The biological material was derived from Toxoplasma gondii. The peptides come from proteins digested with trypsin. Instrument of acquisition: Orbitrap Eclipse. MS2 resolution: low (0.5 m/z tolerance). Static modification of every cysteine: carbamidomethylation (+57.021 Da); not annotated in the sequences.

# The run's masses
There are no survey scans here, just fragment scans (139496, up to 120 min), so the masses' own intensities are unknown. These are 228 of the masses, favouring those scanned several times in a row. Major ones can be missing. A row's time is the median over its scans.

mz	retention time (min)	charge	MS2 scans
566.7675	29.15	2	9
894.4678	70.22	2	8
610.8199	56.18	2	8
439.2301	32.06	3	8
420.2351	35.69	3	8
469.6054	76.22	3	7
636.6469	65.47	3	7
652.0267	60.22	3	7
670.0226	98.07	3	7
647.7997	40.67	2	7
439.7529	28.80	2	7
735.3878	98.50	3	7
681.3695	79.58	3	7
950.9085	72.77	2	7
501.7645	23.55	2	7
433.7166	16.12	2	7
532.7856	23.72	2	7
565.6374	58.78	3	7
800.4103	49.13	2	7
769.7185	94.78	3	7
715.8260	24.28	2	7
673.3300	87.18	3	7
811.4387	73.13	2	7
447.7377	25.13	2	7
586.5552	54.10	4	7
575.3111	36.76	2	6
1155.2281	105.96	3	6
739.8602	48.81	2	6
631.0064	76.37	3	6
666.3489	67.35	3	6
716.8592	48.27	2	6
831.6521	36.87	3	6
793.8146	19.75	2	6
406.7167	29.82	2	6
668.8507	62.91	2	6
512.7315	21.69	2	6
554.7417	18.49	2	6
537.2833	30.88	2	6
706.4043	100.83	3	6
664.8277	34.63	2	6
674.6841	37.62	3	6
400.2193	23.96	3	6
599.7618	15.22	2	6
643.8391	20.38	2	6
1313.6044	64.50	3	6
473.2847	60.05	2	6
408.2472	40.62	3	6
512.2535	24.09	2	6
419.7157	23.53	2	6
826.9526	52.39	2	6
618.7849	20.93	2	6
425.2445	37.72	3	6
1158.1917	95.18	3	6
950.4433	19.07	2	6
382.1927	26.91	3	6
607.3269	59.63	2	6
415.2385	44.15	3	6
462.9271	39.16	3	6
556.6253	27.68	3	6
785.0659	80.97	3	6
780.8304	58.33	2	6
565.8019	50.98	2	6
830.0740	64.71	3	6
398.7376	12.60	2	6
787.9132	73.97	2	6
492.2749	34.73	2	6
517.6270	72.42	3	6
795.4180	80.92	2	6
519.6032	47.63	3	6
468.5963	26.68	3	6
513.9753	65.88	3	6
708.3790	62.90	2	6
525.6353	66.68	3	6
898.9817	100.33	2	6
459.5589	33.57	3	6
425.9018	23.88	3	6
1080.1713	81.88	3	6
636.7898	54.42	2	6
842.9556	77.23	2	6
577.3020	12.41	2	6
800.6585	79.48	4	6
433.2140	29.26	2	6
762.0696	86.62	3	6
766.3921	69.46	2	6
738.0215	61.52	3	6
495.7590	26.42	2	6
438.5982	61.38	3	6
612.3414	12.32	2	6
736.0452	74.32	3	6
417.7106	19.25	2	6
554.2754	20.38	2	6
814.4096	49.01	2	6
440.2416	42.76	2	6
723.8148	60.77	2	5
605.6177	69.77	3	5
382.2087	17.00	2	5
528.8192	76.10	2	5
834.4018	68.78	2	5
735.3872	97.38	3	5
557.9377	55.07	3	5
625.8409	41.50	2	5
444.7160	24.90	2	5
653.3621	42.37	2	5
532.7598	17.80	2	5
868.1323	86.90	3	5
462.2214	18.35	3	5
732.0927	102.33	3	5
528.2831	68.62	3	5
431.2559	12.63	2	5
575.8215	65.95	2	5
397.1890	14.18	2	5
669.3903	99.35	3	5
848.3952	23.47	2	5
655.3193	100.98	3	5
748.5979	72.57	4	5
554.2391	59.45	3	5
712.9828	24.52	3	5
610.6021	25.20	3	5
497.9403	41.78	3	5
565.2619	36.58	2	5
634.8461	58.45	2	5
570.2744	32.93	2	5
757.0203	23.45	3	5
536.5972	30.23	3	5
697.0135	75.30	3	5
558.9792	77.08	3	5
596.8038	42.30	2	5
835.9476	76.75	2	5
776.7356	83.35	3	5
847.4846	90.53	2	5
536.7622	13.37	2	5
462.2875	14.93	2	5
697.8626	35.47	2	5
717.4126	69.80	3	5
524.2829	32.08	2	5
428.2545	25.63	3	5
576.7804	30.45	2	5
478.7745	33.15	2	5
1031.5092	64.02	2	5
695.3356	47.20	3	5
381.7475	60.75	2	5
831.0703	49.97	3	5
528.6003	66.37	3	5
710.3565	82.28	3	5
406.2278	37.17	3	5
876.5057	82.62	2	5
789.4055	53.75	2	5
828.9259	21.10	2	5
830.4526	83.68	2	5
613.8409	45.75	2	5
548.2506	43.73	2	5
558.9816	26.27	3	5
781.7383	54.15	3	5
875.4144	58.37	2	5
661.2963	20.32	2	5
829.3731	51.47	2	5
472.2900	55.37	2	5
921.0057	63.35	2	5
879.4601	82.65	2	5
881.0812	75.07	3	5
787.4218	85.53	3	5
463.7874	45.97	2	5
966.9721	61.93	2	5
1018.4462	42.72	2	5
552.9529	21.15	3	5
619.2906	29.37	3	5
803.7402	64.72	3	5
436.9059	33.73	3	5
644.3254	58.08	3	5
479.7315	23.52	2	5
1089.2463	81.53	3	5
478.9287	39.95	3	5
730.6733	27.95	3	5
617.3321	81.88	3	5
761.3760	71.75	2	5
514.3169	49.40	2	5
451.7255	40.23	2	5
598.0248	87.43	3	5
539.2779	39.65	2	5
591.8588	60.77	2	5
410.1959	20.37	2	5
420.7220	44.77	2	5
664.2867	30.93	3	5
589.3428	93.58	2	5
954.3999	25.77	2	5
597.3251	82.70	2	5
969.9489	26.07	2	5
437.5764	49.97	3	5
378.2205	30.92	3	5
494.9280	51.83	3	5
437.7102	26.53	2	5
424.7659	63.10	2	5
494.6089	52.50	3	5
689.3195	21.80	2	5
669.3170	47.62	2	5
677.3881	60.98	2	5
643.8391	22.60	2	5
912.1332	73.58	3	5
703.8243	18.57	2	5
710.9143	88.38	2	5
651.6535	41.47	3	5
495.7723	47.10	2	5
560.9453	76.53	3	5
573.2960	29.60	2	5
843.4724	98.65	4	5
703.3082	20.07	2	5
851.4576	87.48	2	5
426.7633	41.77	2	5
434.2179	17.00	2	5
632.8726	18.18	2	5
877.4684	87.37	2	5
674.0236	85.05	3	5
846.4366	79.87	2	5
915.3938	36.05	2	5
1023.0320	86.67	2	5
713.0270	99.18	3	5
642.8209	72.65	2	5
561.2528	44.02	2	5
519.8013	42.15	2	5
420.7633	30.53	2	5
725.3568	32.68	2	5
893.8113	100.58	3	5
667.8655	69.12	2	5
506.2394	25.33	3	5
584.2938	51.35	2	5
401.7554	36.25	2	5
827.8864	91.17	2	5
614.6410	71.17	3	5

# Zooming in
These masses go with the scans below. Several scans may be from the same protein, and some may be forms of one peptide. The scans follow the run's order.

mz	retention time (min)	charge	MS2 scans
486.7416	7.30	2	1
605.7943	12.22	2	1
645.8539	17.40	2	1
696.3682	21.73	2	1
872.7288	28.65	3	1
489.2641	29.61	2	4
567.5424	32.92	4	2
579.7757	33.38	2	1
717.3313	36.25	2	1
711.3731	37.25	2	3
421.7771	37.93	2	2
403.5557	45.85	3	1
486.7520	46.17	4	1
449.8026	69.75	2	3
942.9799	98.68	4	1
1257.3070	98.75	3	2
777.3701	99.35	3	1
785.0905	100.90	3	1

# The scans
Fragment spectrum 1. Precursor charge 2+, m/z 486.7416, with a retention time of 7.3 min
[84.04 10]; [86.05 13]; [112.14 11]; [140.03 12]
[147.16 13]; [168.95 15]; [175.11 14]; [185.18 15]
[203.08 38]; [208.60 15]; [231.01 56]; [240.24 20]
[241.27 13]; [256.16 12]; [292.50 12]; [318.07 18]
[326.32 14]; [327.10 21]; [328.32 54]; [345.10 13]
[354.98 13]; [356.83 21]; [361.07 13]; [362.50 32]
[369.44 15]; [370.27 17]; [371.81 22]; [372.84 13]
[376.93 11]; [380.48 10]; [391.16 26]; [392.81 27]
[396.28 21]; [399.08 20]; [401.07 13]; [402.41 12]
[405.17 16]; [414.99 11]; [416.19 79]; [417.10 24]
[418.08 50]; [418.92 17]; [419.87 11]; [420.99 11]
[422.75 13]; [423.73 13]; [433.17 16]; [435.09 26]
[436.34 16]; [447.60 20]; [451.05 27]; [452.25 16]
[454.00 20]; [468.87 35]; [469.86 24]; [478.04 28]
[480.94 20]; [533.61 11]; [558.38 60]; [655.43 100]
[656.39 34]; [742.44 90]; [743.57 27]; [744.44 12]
Top candidate: TESPAAPGSR (confidence 0.90)
Explained peaks: 175.11 (y1) | 416.19 (y4) | 558.38 (y6) | 655.43 (y7) | 328.32 (y7++) | 742.44 (y8) | 371.81 (y8++) | 436.34 (y9++) | 231.01 (b2) | 318.07 (b3) | 203.08 (a2) | 478.04 (p-H2O++) | 417.10 (y4 13C) | 656.39 (y7 13C) | 743.57 (y8 13C)

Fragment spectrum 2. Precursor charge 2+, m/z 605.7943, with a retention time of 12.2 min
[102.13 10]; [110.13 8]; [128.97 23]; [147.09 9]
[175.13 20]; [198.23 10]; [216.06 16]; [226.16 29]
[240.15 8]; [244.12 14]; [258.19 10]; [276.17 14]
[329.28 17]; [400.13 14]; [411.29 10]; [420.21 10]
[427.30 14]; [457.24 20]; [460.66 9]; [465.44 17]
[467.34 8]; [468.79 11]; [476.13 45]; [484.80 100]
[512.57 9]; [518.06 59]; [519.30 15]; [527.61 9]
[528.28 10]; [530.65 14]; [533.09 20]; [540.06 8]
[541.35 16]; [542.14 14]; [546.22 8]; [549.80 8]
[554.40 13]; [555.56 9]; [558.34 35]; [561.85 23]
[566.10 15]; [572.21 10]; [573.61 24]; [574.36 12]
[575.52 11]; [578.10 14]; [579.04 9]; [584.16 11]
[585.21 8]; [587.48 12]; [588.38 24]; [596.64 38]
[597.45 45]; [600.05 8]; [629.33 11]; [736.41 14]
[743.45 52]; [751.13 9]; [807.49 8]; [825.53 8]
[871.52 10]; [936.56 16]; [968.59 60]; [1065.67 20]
Top candidate: ELEPGASHSQR (confidence 0.75); alternatively other (confidence 0.25)
Explained peaks: 175.13 (y1) | 527.61 (y4) | 968.59 (y9) | 484.80 (y9++) | 541.35 (y10++) | 102.13 (a1) | 596.64 (p-H2O++) | 110.13 (immonium H)

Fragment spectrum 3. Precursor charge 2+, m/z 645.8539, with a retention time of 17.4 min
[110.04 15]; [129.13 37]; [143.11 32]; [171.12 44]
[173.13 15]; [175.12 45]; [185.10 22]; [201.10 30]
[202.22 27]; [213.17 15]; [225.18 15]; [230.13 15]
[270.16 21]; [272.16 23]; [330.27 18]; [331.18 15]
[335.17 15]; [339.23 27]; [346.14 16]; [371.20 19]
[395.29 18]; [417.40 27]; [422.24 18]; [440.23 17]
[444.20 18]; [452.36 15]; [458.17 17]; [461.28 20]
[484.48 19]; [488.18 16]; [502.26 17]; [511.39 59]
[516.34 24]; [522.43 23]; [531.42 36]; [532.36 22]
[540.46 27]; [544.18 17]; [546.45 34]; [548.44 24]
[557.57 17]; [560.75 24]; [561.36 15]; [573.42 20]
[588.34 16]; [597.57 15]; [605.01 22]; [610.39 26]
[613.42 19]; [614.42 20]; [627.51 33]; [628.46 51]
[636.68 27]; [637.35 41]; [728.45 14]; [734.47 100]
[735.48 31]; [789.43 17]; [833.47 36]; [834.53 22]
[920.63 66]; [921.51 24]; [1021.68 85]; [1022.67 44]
Top candidate: GLVTSVGESGTKR (confidence 0.99)
Explained peaks: 175.12 (y1) | 461.28 (y4) | 548.44 (y5) | 339.23 (y6++) | 734.47 (y7) | 833.47 (y8) | 417.40 (y8++) | 920.63 (y9) | 1021.68 (y10) | 511.39 (y10++) | 171.12 (b2) | 270.16 (b3) | 371.20 (b4) | 458.17 (b5) | 614.42 (b7) | 440.23 (b5-H2O) | 143.11 (a2) | 735.48 (y7 13C) | 834.53 (y8 13C) | 921.51 (y9 13C) | 1022.67 (y10 13C)

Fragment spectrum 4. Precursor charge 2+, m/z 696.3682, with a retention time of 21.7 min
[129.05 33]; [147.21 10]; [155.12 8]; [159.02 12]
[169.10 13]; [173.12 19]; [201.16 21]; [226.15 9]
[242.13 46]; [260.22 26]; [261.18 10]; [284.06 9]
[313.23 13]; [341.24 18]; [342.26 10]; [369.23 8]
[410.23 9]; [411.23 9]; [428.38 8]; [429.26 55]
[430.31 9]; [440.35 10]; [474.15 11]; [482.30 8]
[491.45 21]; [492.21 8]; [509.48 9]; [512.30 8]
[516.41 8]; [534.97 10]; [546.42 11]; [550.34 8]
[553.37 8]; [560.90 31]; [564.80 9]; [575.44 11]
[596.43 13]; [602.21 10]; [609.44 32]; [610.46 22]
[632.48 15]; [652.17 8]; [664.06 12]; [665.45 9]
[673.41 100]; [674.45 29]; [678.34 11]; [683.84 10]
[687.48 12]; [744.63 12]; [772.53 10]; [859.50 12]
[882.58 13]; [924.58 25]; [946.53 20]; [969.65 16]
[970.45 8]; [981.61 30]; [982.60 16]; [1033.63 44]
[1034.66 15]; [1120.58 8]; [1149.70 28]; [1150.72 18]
Top candidate: KNPAPDESLAPPR (confidence 0.99)
Explained peaks: 369.23 (y3) | 440.35 (y4) | 553.37 (y5) | 981.61 (y9) | 1149.70 (y11) | 575.44 (y11++) | 632.48 (y12++) | 1120.58 (b11) | 560.90 (b11++) | 609.44 (b12++) | 226.15 (b2-NH3) | 491.45 (y9++ or b5-NH3) | 687.48 (p-H2O++) | 982.60 (y9 13C) | 1150.72 (y11 13C)

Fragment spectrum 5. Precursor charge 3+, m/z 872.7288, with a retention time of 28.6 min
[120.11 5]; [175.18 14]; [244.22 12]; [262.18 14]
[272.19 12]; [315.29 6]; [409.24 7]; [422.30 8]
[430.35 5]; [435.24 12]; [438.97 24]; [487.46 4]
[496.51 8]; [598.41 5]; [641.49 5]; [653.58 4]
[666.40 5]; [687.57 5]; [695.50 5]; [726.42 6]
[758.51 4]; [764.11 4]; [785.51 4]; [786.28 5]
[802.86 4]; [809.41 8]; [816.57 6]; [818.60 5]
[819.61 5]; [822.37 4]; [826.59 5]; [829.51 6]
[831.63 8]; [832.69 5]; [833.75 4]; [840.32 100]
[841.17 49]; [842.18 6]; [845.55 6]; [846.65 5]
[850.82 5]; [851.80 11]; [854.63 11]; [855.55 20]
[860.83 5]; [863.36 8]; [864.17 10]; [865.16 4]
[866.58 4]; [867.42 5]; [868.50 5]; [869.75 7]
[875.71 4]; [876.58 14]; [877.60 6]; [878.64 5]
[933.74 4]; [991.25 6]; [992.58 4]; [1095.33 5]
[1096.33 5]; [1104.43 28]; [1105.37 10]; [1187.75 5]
Top candidate: FNM(+15.99)PEDKPNHSDGGTGVEASVDAPK with an M+1 precursor (confidence 0.99)
Explained peaks: 244.22 (y2) | 315.29 (y3) | 430.35 (y4) | 816.57 (y8) | 1187.75 (y13) | 695.50 (y15++) | 764.11 (y16++) | 869.75 (y18++) | 933.74 (y19++) | 1104.43 (y22++) | 262.18 (b2) | 409.24 (b3) | 822.37 (b15++) | 598.41 (y6-H2O)

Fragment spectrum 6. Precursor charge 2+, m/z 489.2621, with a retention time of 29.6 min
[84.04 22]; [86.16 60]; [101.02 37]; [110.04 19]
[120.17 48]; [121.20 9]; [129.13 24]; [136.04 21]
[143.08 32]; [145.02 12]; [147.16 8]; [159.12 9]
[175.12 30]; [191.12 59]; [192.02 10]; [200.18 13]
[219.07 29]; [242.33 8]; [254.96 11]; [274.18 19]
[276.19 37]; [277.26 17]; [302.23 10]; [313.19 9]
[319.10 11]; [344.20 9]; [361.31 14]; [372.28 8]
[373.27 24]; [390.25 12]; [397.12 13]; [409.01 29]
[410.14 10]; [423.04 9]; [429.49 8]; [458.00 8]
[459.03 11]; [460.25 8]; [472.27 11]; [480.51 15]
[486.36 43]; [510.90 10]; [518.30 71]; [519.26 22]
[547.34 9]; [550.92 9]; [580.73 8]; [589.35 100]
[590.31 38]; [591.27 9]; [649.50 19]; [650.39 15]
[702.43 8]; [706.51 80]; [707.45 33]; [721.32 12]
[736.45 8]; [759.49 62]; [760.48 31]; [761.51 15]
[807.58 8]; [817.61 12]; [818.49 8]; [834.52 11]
Top candidate: AFGIAGAASGR (confidence 0.99)
Explained peaks: 175.12 (y1) | 319.10 (y3) | 390.25 (y4) | 518.30 (y6) | 589.35 (y7) | 702.43 (y8) | 759.49 (y9) | 219.07 (b2) | 276.19 (b3) | 372.28 (y4-H2O) | 191.12 (a2) | 361.31 (a4) | 480.51 (p-H2O++) | 86.16 (immonium L/I) | 120.17 (immonium F) | 519.26 (y6 13C) | 590.31 (y7 13C) | 760.48 (y9 13C)

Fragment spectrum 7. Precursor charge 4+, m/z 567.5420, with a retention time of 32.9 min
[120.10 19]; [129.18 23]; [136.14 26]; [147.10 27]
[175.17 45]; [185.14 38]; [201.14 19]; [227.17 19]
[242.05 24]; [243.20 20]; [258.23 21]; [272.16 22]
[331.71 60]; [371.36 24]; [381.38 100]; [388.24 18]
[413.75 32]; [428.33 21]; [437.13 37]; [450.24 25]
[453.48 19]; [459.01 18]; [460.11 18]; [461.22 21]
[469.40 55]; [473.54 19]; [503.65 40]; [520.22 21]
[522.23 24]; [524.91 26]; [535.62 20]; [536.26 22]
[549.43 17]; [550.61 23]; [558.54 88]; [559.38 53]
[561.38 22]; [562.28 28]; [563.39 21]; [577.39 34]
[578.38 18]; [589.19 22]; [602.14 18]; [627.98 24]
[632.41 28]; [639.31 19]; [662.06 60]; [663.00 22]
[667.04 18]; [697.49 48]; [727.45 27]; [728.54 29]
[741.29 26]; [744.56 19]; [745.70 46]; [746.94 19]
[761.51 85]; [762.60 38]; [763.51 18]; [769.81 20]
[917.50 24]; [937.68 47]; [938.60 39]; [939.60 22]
Top candidate: RHPEGIALAGAQEPLASHCPR (confidence 0.99)
Explained peaks: 175.17 (y1) | 272.16 (y2) | 727.45 (y6) | 937.68 (y8) | 469.40 (y8++) | 662.06 (y12++) | 697.49 (y13++) | 577.39 (b5) | 761.51 (b7) | 381.38 (b7++) | 473.54 (b9++) | 639.31 (y5-NH3) | 129.18 (a1) | 762.60 (b7 13C)

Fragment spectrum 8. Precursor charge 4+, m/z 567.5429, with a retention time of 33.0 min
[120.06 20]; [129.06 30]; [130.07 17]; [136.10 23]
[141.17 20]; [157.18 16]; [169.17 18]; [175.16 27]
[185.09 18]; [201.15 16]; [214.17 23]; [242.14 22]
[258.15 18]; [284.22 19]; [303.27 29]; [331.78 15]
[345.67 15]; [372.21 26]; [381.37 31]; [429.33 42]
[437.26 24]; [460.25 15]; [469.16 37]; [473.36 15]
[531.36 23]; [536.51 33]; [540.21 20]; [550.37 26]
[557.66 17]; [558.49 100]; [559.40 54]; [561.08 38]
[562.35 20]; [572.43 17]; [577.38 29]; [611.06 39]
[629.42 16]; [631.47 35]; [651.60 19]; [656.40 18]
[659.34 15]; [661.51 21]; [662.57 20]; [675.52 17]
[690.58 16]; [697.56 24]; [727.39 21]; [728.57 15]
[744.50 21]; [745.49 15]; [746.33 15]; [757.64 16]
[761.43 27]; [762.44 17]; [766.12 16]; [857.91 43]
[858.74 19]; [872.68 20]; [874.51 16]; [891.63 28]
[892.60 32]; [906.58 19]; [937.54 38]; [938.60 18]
Same precursor as scan 7 and at about the same time. Recurring here: that scan's b5, b7, b7++, b9++, y1, y6, y8 and y13++.
Top candidate: RHPEGIALAGAQEPLASHCPR (confidence 0.99)
Explained peaks: 175.16 (y1) | 656.40 (y5) | 727.39 (y6) | 937.54 (y8) | 697.56 (y13++) | 577.38 (b5) | 690.58 (b6) | 761.43 (b7) | 381.37 (b7++) | 473.36 (b9++) | 157.18 (y1-H2O) | 129.06 (a1) | 874.51 (b8 or y17++) | 762.44 (b7 13C) | 938.60 (y8 13C)

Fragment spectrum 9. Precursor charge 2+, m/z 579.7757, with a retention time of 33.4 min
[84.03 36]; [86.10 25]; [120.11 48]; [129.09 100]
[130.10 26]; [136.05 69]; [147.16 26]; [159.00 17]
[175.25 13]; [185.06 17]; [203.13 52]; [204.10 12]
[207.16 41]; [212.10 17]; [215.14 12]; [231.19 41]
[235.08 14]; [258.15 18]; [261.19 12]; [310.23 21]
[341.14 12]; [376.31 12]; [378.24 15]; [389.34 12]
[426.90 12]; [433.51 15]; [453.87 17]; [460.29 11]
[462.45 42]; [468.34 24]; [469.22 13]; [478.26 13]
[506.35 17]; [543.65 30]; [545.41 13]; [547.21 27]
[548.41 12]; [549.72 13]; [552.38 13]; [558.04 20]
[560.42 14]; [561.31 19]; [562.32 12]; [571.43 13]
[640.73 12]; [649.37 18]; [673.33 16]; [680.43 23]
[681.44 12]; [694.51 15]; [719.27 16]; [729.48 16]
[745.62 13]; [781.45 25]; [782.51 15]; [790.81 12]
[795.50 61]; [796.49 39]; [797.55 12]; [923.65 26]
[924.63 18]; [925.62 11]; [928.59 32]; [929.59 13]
Top candidate: TEFSFSAQNK (confidence 0.99)
Explained peaks: 147.16 (y1) | 261.19 (y2) | 389.34 (y3) | 460.29 (y4) | 547.21 (y5) | 694.51 (y6) | 781.45 (y7) | 928.59 (y8) | 231.19 (b2) | 378.24 (b3) | 129.09 (y1-H2O) | 203.13 (a2) | 120.11 (immonium F) | 782.51 (y7 13C) | 929.59 (y8 13C)

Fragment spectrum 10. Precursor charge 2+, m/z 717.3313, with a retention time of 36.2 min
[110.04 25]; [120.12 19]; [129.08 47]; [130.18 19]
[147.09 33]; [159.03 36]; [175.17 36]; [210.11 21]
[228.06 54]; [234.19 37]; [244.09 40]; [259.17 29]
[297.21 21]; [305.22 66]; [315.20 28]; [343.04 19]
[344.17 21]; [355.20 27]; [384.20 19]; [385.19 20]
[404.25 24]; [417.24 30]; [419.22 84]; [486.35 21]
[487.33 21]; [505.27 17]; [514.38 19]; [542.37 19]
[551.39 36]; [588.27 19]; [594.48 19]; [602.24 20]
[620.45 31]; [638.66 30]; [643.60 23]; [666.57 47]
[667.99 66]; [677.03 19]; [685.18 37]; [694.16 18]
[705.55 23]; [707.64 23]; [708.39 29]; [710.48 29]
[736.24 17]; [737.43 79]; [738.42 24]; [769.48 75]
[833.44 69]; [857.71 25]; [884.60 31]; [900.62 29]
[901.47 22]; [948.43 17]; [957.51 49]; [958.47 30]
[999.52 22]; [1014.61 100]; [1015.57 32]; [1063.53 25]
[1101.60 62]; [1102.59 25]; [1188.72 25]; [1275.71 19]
Top candidate: ASSSSGGYADFVASK (confidence 0.99)
Explained peaks: 147.09 (y1) | 234.19 (y2) | 305.22 (y3) | 404.25 (y4) | 551.39 (y5) | 666.57 (y6) | 737.43 (y7) | 900.62 (y8) | 957.51 (y9) | 1014.61 (y10) | 1101.60 (y11) | 1188.72 (y12) | 1275.71 (y13) | 638.66 (y13++) | 159.03 (b2) | 129.08 (y1-H2O) | 228.06 (b3-H2O) | 315.20 (b4-H2O) | 708.39 (p-H2O++) | 120.12 (immonium F) | 738.42 (y7 13C) | 901.47 (y8 13C) | 958.47 (y9 13C) | 1015.57 (y10 13C) | 1102.59 (y11 13C)

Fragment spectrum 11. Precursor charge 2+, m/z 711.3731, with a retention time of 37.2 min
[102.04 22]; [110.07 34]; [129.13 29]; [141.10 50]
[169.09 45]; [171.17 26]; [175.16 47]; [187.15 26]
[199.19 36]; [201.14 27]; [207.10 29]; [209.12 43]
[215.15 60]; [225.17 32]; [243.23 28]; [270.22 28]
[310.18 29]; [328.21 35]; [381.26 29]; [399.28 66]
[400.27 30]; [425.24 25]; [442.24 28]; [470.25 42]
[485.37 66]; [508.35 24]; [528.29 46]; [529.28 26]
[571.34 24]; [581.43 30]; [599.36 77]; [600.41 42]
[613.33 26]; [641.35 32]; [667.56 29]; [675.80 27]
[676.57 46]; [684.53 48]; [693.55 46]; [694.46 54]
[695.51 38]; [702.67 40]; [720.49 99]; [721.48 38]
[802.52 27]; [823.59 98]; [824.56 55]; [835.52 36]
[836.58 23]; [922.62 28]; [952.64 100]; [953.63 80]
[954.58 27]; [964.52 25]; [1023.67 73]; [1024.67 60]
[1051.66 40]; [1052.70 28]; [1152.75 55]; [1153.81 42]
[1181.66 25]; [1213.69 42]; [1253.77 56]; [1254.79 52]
Top candidate: APTEAEIPQPVNR (confidence 0.99)
Explained peaks: 175.16 (y1) | 485.37 (y4) | 613.33 (y5) | 823.59 (y7) | 952.64 (y8) | 1023.67 (y9) | 1152.75 (y10) | 1253.77 (y11) | 675.80 (y12++) | 169.09 (b2) | 270.22 (b3) | 399.28 (b4) | 470.25 (b5) | 599.36 (b6) | 381.26 (b4-H2O) | 694.46 (b7-H2O) | 141.10 (a2) | 442.24 (a5) | 571.34 (a6) | 702.67 (p-H2O++) | 824.56 (y7 13C) | 1024.67 (y9 13C) | 1153.81 (y10 13C) | 1254.79 (y11 13C)

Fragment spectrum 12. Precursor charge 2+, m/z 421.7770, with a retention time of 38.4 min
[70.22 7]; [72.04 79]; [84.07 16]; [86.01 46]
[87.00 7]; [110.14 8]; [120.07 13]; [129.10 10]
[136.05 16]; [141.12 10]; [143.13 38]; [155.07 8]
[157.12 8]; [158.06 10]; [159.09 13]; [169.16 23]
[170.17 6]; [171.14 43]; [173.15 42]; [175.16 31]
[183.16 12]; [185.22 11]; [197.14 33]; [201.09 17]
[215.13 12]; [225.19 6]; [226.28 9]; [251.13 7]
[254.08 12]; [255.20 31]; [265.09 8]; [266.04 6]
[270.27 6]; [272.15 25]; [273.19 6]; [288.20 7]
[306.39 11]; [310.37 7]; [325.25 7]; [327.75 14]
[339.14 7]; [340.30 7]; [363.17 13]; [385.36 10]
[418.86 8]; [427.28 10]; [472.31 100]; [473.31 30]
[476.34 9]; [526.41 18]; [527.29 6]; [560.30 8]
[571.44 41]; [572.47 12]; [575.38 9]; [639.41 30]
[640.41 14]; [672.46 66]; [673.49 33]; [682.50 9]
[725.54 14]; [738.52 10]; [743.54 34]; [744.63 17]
Top candidate: no confident match

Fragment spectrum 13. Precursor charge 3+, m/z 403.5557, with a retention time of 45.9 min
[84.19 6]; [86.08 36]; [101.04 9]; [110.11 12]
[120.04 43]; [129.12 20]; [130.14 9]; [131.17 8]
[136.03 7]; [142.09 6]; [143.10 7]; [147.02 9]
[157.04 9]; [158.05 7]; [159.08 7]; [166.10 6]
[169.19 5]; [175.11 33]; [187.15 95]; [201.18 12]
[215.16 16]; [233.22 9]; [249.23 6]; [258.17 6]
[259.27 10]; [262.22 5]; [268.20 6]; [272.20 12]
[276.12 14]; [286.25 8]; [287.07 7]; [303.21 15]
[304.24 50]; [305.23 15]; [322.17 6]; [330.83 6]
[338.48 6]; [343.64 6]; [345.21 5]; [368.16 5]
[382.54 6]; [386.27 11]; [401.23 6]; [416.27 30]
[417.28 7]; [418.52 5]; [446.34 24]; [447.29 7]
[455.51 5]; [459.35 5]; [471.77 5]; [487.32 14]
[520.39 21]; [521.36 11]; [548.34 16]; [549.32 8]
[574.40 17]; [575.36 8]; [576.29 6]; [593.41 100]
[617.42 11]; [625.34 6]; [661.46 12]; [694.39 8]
Top candidate: RFPFSSALQR (confidence 0.99)
Explained peaks: 175.11 (y1) | 303.21 (y2) | 416.27 (y3) | 487.32 (y4) | 574.40 (y5) | 661.46 (y6) | 304.24 (b2) | 401.23 (b3) | 201.18 (b3++) | 548.34 (b4) | 157.04 (y1-H2O) | 129.12 (a1) | 276.12 (a2) | 86.08 (immonium L/I) | 120.04 (immonium F) | 417.28 (y3 13C) | 575.36 (y5 13C)

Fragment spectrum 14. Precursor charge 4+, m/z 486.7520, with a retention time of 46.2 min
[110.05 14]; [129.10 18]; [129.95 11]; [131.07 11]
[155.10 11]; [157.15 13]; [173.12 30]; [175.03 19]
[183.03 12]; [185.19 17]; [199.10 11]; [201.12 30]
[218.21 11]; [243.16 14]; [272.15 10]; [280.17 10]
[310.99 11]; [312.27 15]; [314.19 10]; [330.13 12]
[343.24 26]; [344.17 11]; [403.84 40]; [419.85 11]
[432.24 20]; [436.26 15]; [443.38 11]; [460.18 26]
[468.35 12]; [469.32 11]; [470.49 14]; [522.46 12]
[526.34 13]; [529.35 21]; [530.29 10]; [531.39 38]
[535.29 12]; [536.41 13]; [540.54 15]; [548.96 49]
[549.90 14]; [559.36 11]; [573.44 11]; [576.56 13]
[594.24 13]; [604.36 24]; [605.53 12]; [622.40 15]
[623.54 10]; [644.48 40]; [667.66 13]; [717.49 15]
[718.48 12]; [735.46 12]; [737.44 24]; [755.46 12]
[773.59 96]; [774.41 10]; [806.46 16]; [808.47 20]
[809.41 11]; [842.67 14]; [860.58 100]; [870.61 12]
Top candidate: AAHVGVSLLCQAAHADAPR (confidence 0.99)
Explained peaks: 175.03 (y1) | 272.15 (y2) | 343.24 (y3) | 529.35 (y5) | 737.44 (y7) | 808.47 (y8) | 548.96 (y10++) | 403.84 (y11+++) | 280.17 (b3) | 436.26 (b5) | 535.29 (b6) | 622.40 (b7) | 735.46 (b8) | 157.15 (y1-H2O) | 717.49 (b8-H2O) | 604.36 (b12++ or b7-H2O) | 110.05 (immonium H) | 809.41 (y8 13C)

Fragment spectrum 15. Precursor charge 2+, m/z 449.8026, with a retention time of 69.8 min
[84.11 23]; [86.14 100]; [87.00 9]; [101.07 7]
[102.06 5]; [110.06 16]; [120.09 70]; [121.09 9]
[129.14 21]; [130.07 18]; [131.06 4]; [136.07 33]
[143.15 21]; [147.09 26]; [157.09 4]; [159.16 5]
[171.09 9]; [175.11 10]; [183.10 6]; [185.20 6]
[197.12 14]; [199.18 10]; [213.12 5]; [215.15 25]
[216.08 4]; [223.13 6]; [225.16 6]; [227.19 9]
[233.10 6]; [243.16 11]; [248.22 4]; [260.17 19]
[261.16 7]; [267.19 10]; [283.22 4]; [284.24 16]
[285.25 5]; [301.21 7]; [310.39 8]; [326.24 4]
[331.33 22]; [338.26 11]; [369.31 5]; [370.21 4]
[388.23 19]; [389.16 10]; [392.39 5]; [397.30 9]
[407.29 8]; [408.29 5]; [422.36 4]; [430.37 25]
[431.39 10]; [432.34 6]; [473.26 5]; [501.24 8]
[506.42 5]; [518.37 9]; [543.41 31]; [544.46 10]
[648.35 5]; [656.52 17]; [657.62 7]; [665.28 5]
Top candidate: ELILVALK (confidence 0.99)
Explained peaks: 147.09 (y1) | 260.17 (y2) | 331.33 (y3) | 430.37 (y4) | 543.41 (y5) | 656.52 (y6) | 243.16 (b2) | 129.14 (y1-H2O) | 225.16 (b2-H2O) | 338.26 (b3-H2O) | 215.15 (a2) | 86.14 (immonium L/I) | 544.46 (y5 13C) | 657.62 (y6 13C)

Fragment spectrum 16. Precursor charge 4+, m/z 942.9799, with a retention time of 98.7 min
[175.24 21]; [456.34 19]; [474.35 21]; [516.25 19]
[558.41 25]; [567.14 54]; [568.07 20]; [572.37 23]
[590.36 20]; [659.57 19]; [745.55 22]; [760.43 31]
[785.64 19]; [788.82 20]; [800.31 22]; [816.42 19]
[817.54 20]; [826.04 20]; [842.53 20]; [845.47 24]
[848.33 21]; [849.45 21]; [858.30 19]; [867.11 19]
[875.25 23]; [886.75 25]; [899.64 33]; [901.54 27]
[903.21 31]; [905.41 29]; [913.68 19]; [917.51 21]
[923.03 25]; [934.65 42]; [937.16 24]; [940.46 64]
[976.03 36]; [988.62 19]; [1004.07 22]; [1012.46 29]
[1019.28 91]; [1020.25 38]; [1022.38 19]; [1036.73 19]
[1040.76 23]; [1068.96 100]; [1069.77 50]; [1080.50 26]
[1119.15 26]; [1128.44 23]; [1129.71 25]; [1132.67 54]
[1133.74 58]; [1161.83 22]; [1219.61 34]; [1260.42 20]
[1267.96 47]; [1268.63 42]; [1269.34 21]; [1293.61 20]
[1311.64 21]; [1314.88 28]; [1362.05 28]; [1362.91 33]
Top candidate: ASFNAVGWTLTSPDSVVSAPRPWPLPTSSTLQQDR (confidence 0.90)
Explained peaks: 175.24 (y1) | 659.57 (y5) | 760.43 (y6) | 1132.67 (y10) | 567.14 (y10++) | 1019.28 (y18++) | 1068.96 (y19++) | 1161.83 (y21++) | 1219.61 (y22++) | 1267.96 (y23++) | 1311.64 (y24++) | 1362.05 (y25++) | 590.36 (b6) | 867.11 (b17++) | 474.35 (b5-NH3) | 572.37 (b6-H2O) | 816.42 (b8-NH3) | 858.30 (b17-H2O++) | 901.54 (b18-H2O++) | 937.16 (b19-H2O++) | 917.51 (b9-NH3 or y8-NH3) | 934.65 (y8 or b9)

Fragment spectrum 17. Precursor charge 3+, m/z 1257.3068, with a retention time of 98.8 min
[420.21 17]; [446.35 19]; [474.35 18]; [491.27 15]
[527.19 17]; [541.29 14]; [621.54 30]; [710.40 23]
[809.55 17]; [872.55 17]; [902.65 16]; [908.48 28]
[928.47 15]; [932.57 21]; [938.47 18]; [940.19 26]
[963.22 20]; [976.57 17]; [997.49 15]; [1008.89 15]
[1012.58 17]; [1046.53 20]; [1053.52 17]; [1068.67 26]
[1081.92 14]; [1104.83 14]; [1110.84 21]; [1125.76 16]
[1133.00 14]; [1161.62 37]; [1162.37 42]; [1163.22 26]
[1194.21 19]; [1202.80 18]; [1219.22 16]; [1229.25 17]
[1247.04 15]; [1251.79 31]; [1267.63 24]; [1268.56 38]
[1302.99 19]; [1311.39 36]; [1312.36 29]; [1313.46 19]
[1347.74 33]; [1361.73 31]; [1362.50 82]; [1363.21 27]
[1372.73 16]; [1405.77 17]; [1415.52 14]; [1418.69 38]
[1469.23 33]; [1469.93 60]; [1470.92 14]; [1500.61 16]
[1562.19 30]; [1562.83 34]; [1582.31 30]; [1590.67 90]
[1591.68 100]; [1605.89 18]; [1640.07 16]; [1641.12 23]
Top candidate: ASFNAVGWTLTSPDSVVSAPRPWPLPTSSTLQQDR with an M+1 precursor (confidence 0.90)
Explained peaks: 1068.67 (y19++) | 1161.62 (y21++) | 1219.22 (y22++) | 1267.63 (y23++) | 1311.39 (y24++) | 1361.73 (y25++) | 908.48 (y25+++) | 1469.23 (y27++) | 1562.19 (y28++) | 1590.67 (y29++) | 1640.07 (y30++) | 420.21 (b4) | 491.27 (b5) | 1418.69 (y26++ or b27++)

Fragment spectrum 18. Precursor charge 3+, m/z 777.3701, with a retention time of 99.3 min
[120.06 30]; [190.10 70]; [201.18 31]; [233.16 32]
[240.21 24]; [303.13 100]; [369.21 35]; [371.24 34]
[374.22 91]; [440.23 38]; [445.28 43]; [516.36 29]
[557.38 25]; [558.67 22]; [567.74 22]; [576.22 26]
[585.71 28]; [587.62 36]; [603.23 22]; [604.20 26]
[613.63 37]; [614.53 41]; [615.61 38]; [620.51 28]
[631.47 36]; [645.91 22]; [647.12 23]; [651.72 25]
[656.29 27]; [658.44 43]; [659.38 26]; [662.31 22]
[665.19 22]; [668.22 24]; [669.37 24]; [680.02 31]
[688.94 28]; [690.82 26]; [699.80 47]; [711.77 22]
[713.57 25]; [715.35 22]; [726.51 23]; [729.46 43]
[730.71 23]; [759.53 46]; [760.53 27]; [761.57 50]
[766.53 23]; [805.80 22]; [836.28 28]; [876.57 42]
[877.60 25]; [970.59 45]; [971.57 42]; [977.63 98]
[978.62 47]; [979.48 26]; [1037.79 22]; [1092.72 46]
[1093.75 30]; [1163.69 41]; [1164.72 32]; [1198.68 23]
Top candidate: (-17.03)-QQEAEEEEIQASVFAAAAAAQR (confidence 0.99)
Explained peaks: 303.13 (y2) | 374.22 (y3) | 445.28 (y4) | 516.36 (y5) | 658.44 (y7) | 729.46 (y8) | 876.57 (y9) | 567.74 (y12++) | 631.47 (y13++) | 240.21 (b2) | 369.21 (b3) | 440.23 (b4) | 669.37 (b12-H2O++) | 120.06 (immonium F) | 877.60 (y9 13C)

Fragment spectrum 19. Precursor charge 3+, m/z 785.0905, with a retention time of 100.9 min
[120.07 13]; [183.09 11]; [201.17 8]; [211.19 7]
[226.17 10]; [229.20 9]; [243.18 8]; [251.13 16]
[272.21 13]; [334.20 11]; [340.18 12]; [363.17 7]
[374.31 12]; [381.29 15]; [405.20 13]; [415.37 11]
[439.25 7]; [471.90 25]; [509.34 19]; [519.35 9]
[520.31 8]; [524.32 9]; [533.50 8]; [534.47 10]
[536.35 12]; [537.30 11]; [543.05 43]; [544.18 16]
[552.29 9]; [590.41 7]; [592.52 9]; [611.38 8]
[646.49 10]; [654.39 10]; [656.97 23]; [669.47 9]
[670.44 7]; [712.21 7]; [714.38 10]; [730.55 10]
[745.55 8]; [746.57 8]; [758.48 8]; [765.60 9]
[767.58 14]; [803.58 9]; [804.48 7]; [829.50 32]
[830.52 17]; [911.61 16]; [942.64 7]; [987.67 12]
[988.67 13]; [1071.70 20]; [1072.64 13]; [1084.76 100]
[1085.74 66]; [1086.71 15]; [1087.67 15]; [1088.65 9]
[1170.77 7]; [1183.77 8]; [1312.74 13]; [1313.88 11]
Top candidate: M(+15.99)LLTDPAALEVVPGGQVLNFPR (confidence 0.99)
Explained peaks: 272.21 (y2) | 533.50 (y4) | 646.49 (y5) | 745.55 (y6) | 987.67 (y9) | 1084.76 (y10) | 543.05 (y10++) | 1183.77 (y11) | 592.52 (y11++) | 374.31 (b3) | 590.41 (b5) | 758.48 (b7) | 829.50 (b8) | 942.64 (b9) | 1071.70 (b10) | 1170.77 (b11) | 243.18 (b2-H2O) | 669.47 (b6-H2O) | 830.52 (b8 13C) | 1072.64 (b10 13C) | 1085.74 (y10 13C)

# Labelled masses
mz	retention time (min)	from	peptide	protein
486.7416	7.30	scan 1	TESPAAPGSR	P-type ATPase A domain-containing protein (S8F9H9)
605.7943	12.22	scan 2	ELEPGASHSQR (uncertain)	P-type ATPase A domain-containing protein (S8F9H9), if the peptide is right
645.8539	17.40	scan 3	GLVTSVGESGTKR	lipoate--protein ligase (A0A7J6K3Y5)
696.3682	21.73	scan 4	KNPAPDESLAPPR	P-type ATPase A domain-containing protein (S8F9H9)
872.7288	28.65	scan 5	FNM(+15.99)PEDKPNHSDGGTGVEASVDAPK with an M+1 precursor	Transmembrane protein (S8G007)
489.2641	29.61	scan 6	AFGIAGAASGR	lipoate--protein ligase (A0A7J6K3Y5)
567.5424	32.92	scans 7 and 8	RHPEGIALAGAQEPLASHCPR	Transmembrane protein (S8G007)
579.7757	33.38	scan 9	TEFSFSAQNK	Transmembrane protein (S8G007)
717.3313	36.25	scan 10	ASSSSGGYADFVASK	P-type ATPase A domain-containing protein (S8F9H9)
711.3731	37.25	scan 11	APTEAEIPQPVNR	Transmembrane protein (S8G007)
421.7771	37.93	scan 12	not assigned	-
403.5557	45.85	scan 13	RFPFSSALQR	P-type ATPase A domain-containing protein (S8F9H9)
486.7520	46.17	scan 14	AAHVGVSLLCQAAHADAPR	P-type ATPase A domain-containing protein (S8F9H9)
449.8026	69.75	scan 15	ELILVALK	P-type ATPase A domain-containing protein (S8F9H9)
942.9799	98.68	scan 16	ASFNAVGWTLTSPDSVVSAPRPWPLPTSSTLQQDR	P-type ATPase A domain-containing protein (S8F9H9)
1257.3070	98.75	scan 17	ASFNAVGWTLTSPDSVVSAPRPWPLPTSSTLQQDR with an M+1 precursor	P-type ATPase A domain-containing protein (S8F9H9)
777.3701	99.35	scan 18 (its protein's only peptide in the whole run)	(-17.03)-QQEAEEEEIQASVFAAAAAAQR	U1-type domain-containing protein (S8G468) (rests on one peptide)
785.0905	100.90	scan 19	M(+15.99)LLTDPAALEVVPGGQVLNFPR	Transmembrane protein (S8G007)

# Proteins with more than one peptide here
- Scans 1, 4, 10, 13, 14, 15, 16 and 17: 7 peptides of P-type ATPase A domain-containing protein (TGME49_318460, S8F9H9). These scans cover residues 727-761, 767-776, 809-823, 999-1008, 1042-1054, 1112-1119 and 1140-1158 of its 1484 residues. Scan 2 may belong here too.
- Scans 3 and 6: 2 peptides of lipoate--protein ligase (TGRH88_079780, A0A7J6K3Y5). These scans cover residues 132-144 and 236-246 of its 476 residues.
- Scans 5, 7, 8, 9, 11 and 19: 5 peptides of Transmembrane protein (TGME49_245610, S8G007). These scans cover residues 184-204, 316-328, 604-613 and 712-758 of its 812 residues.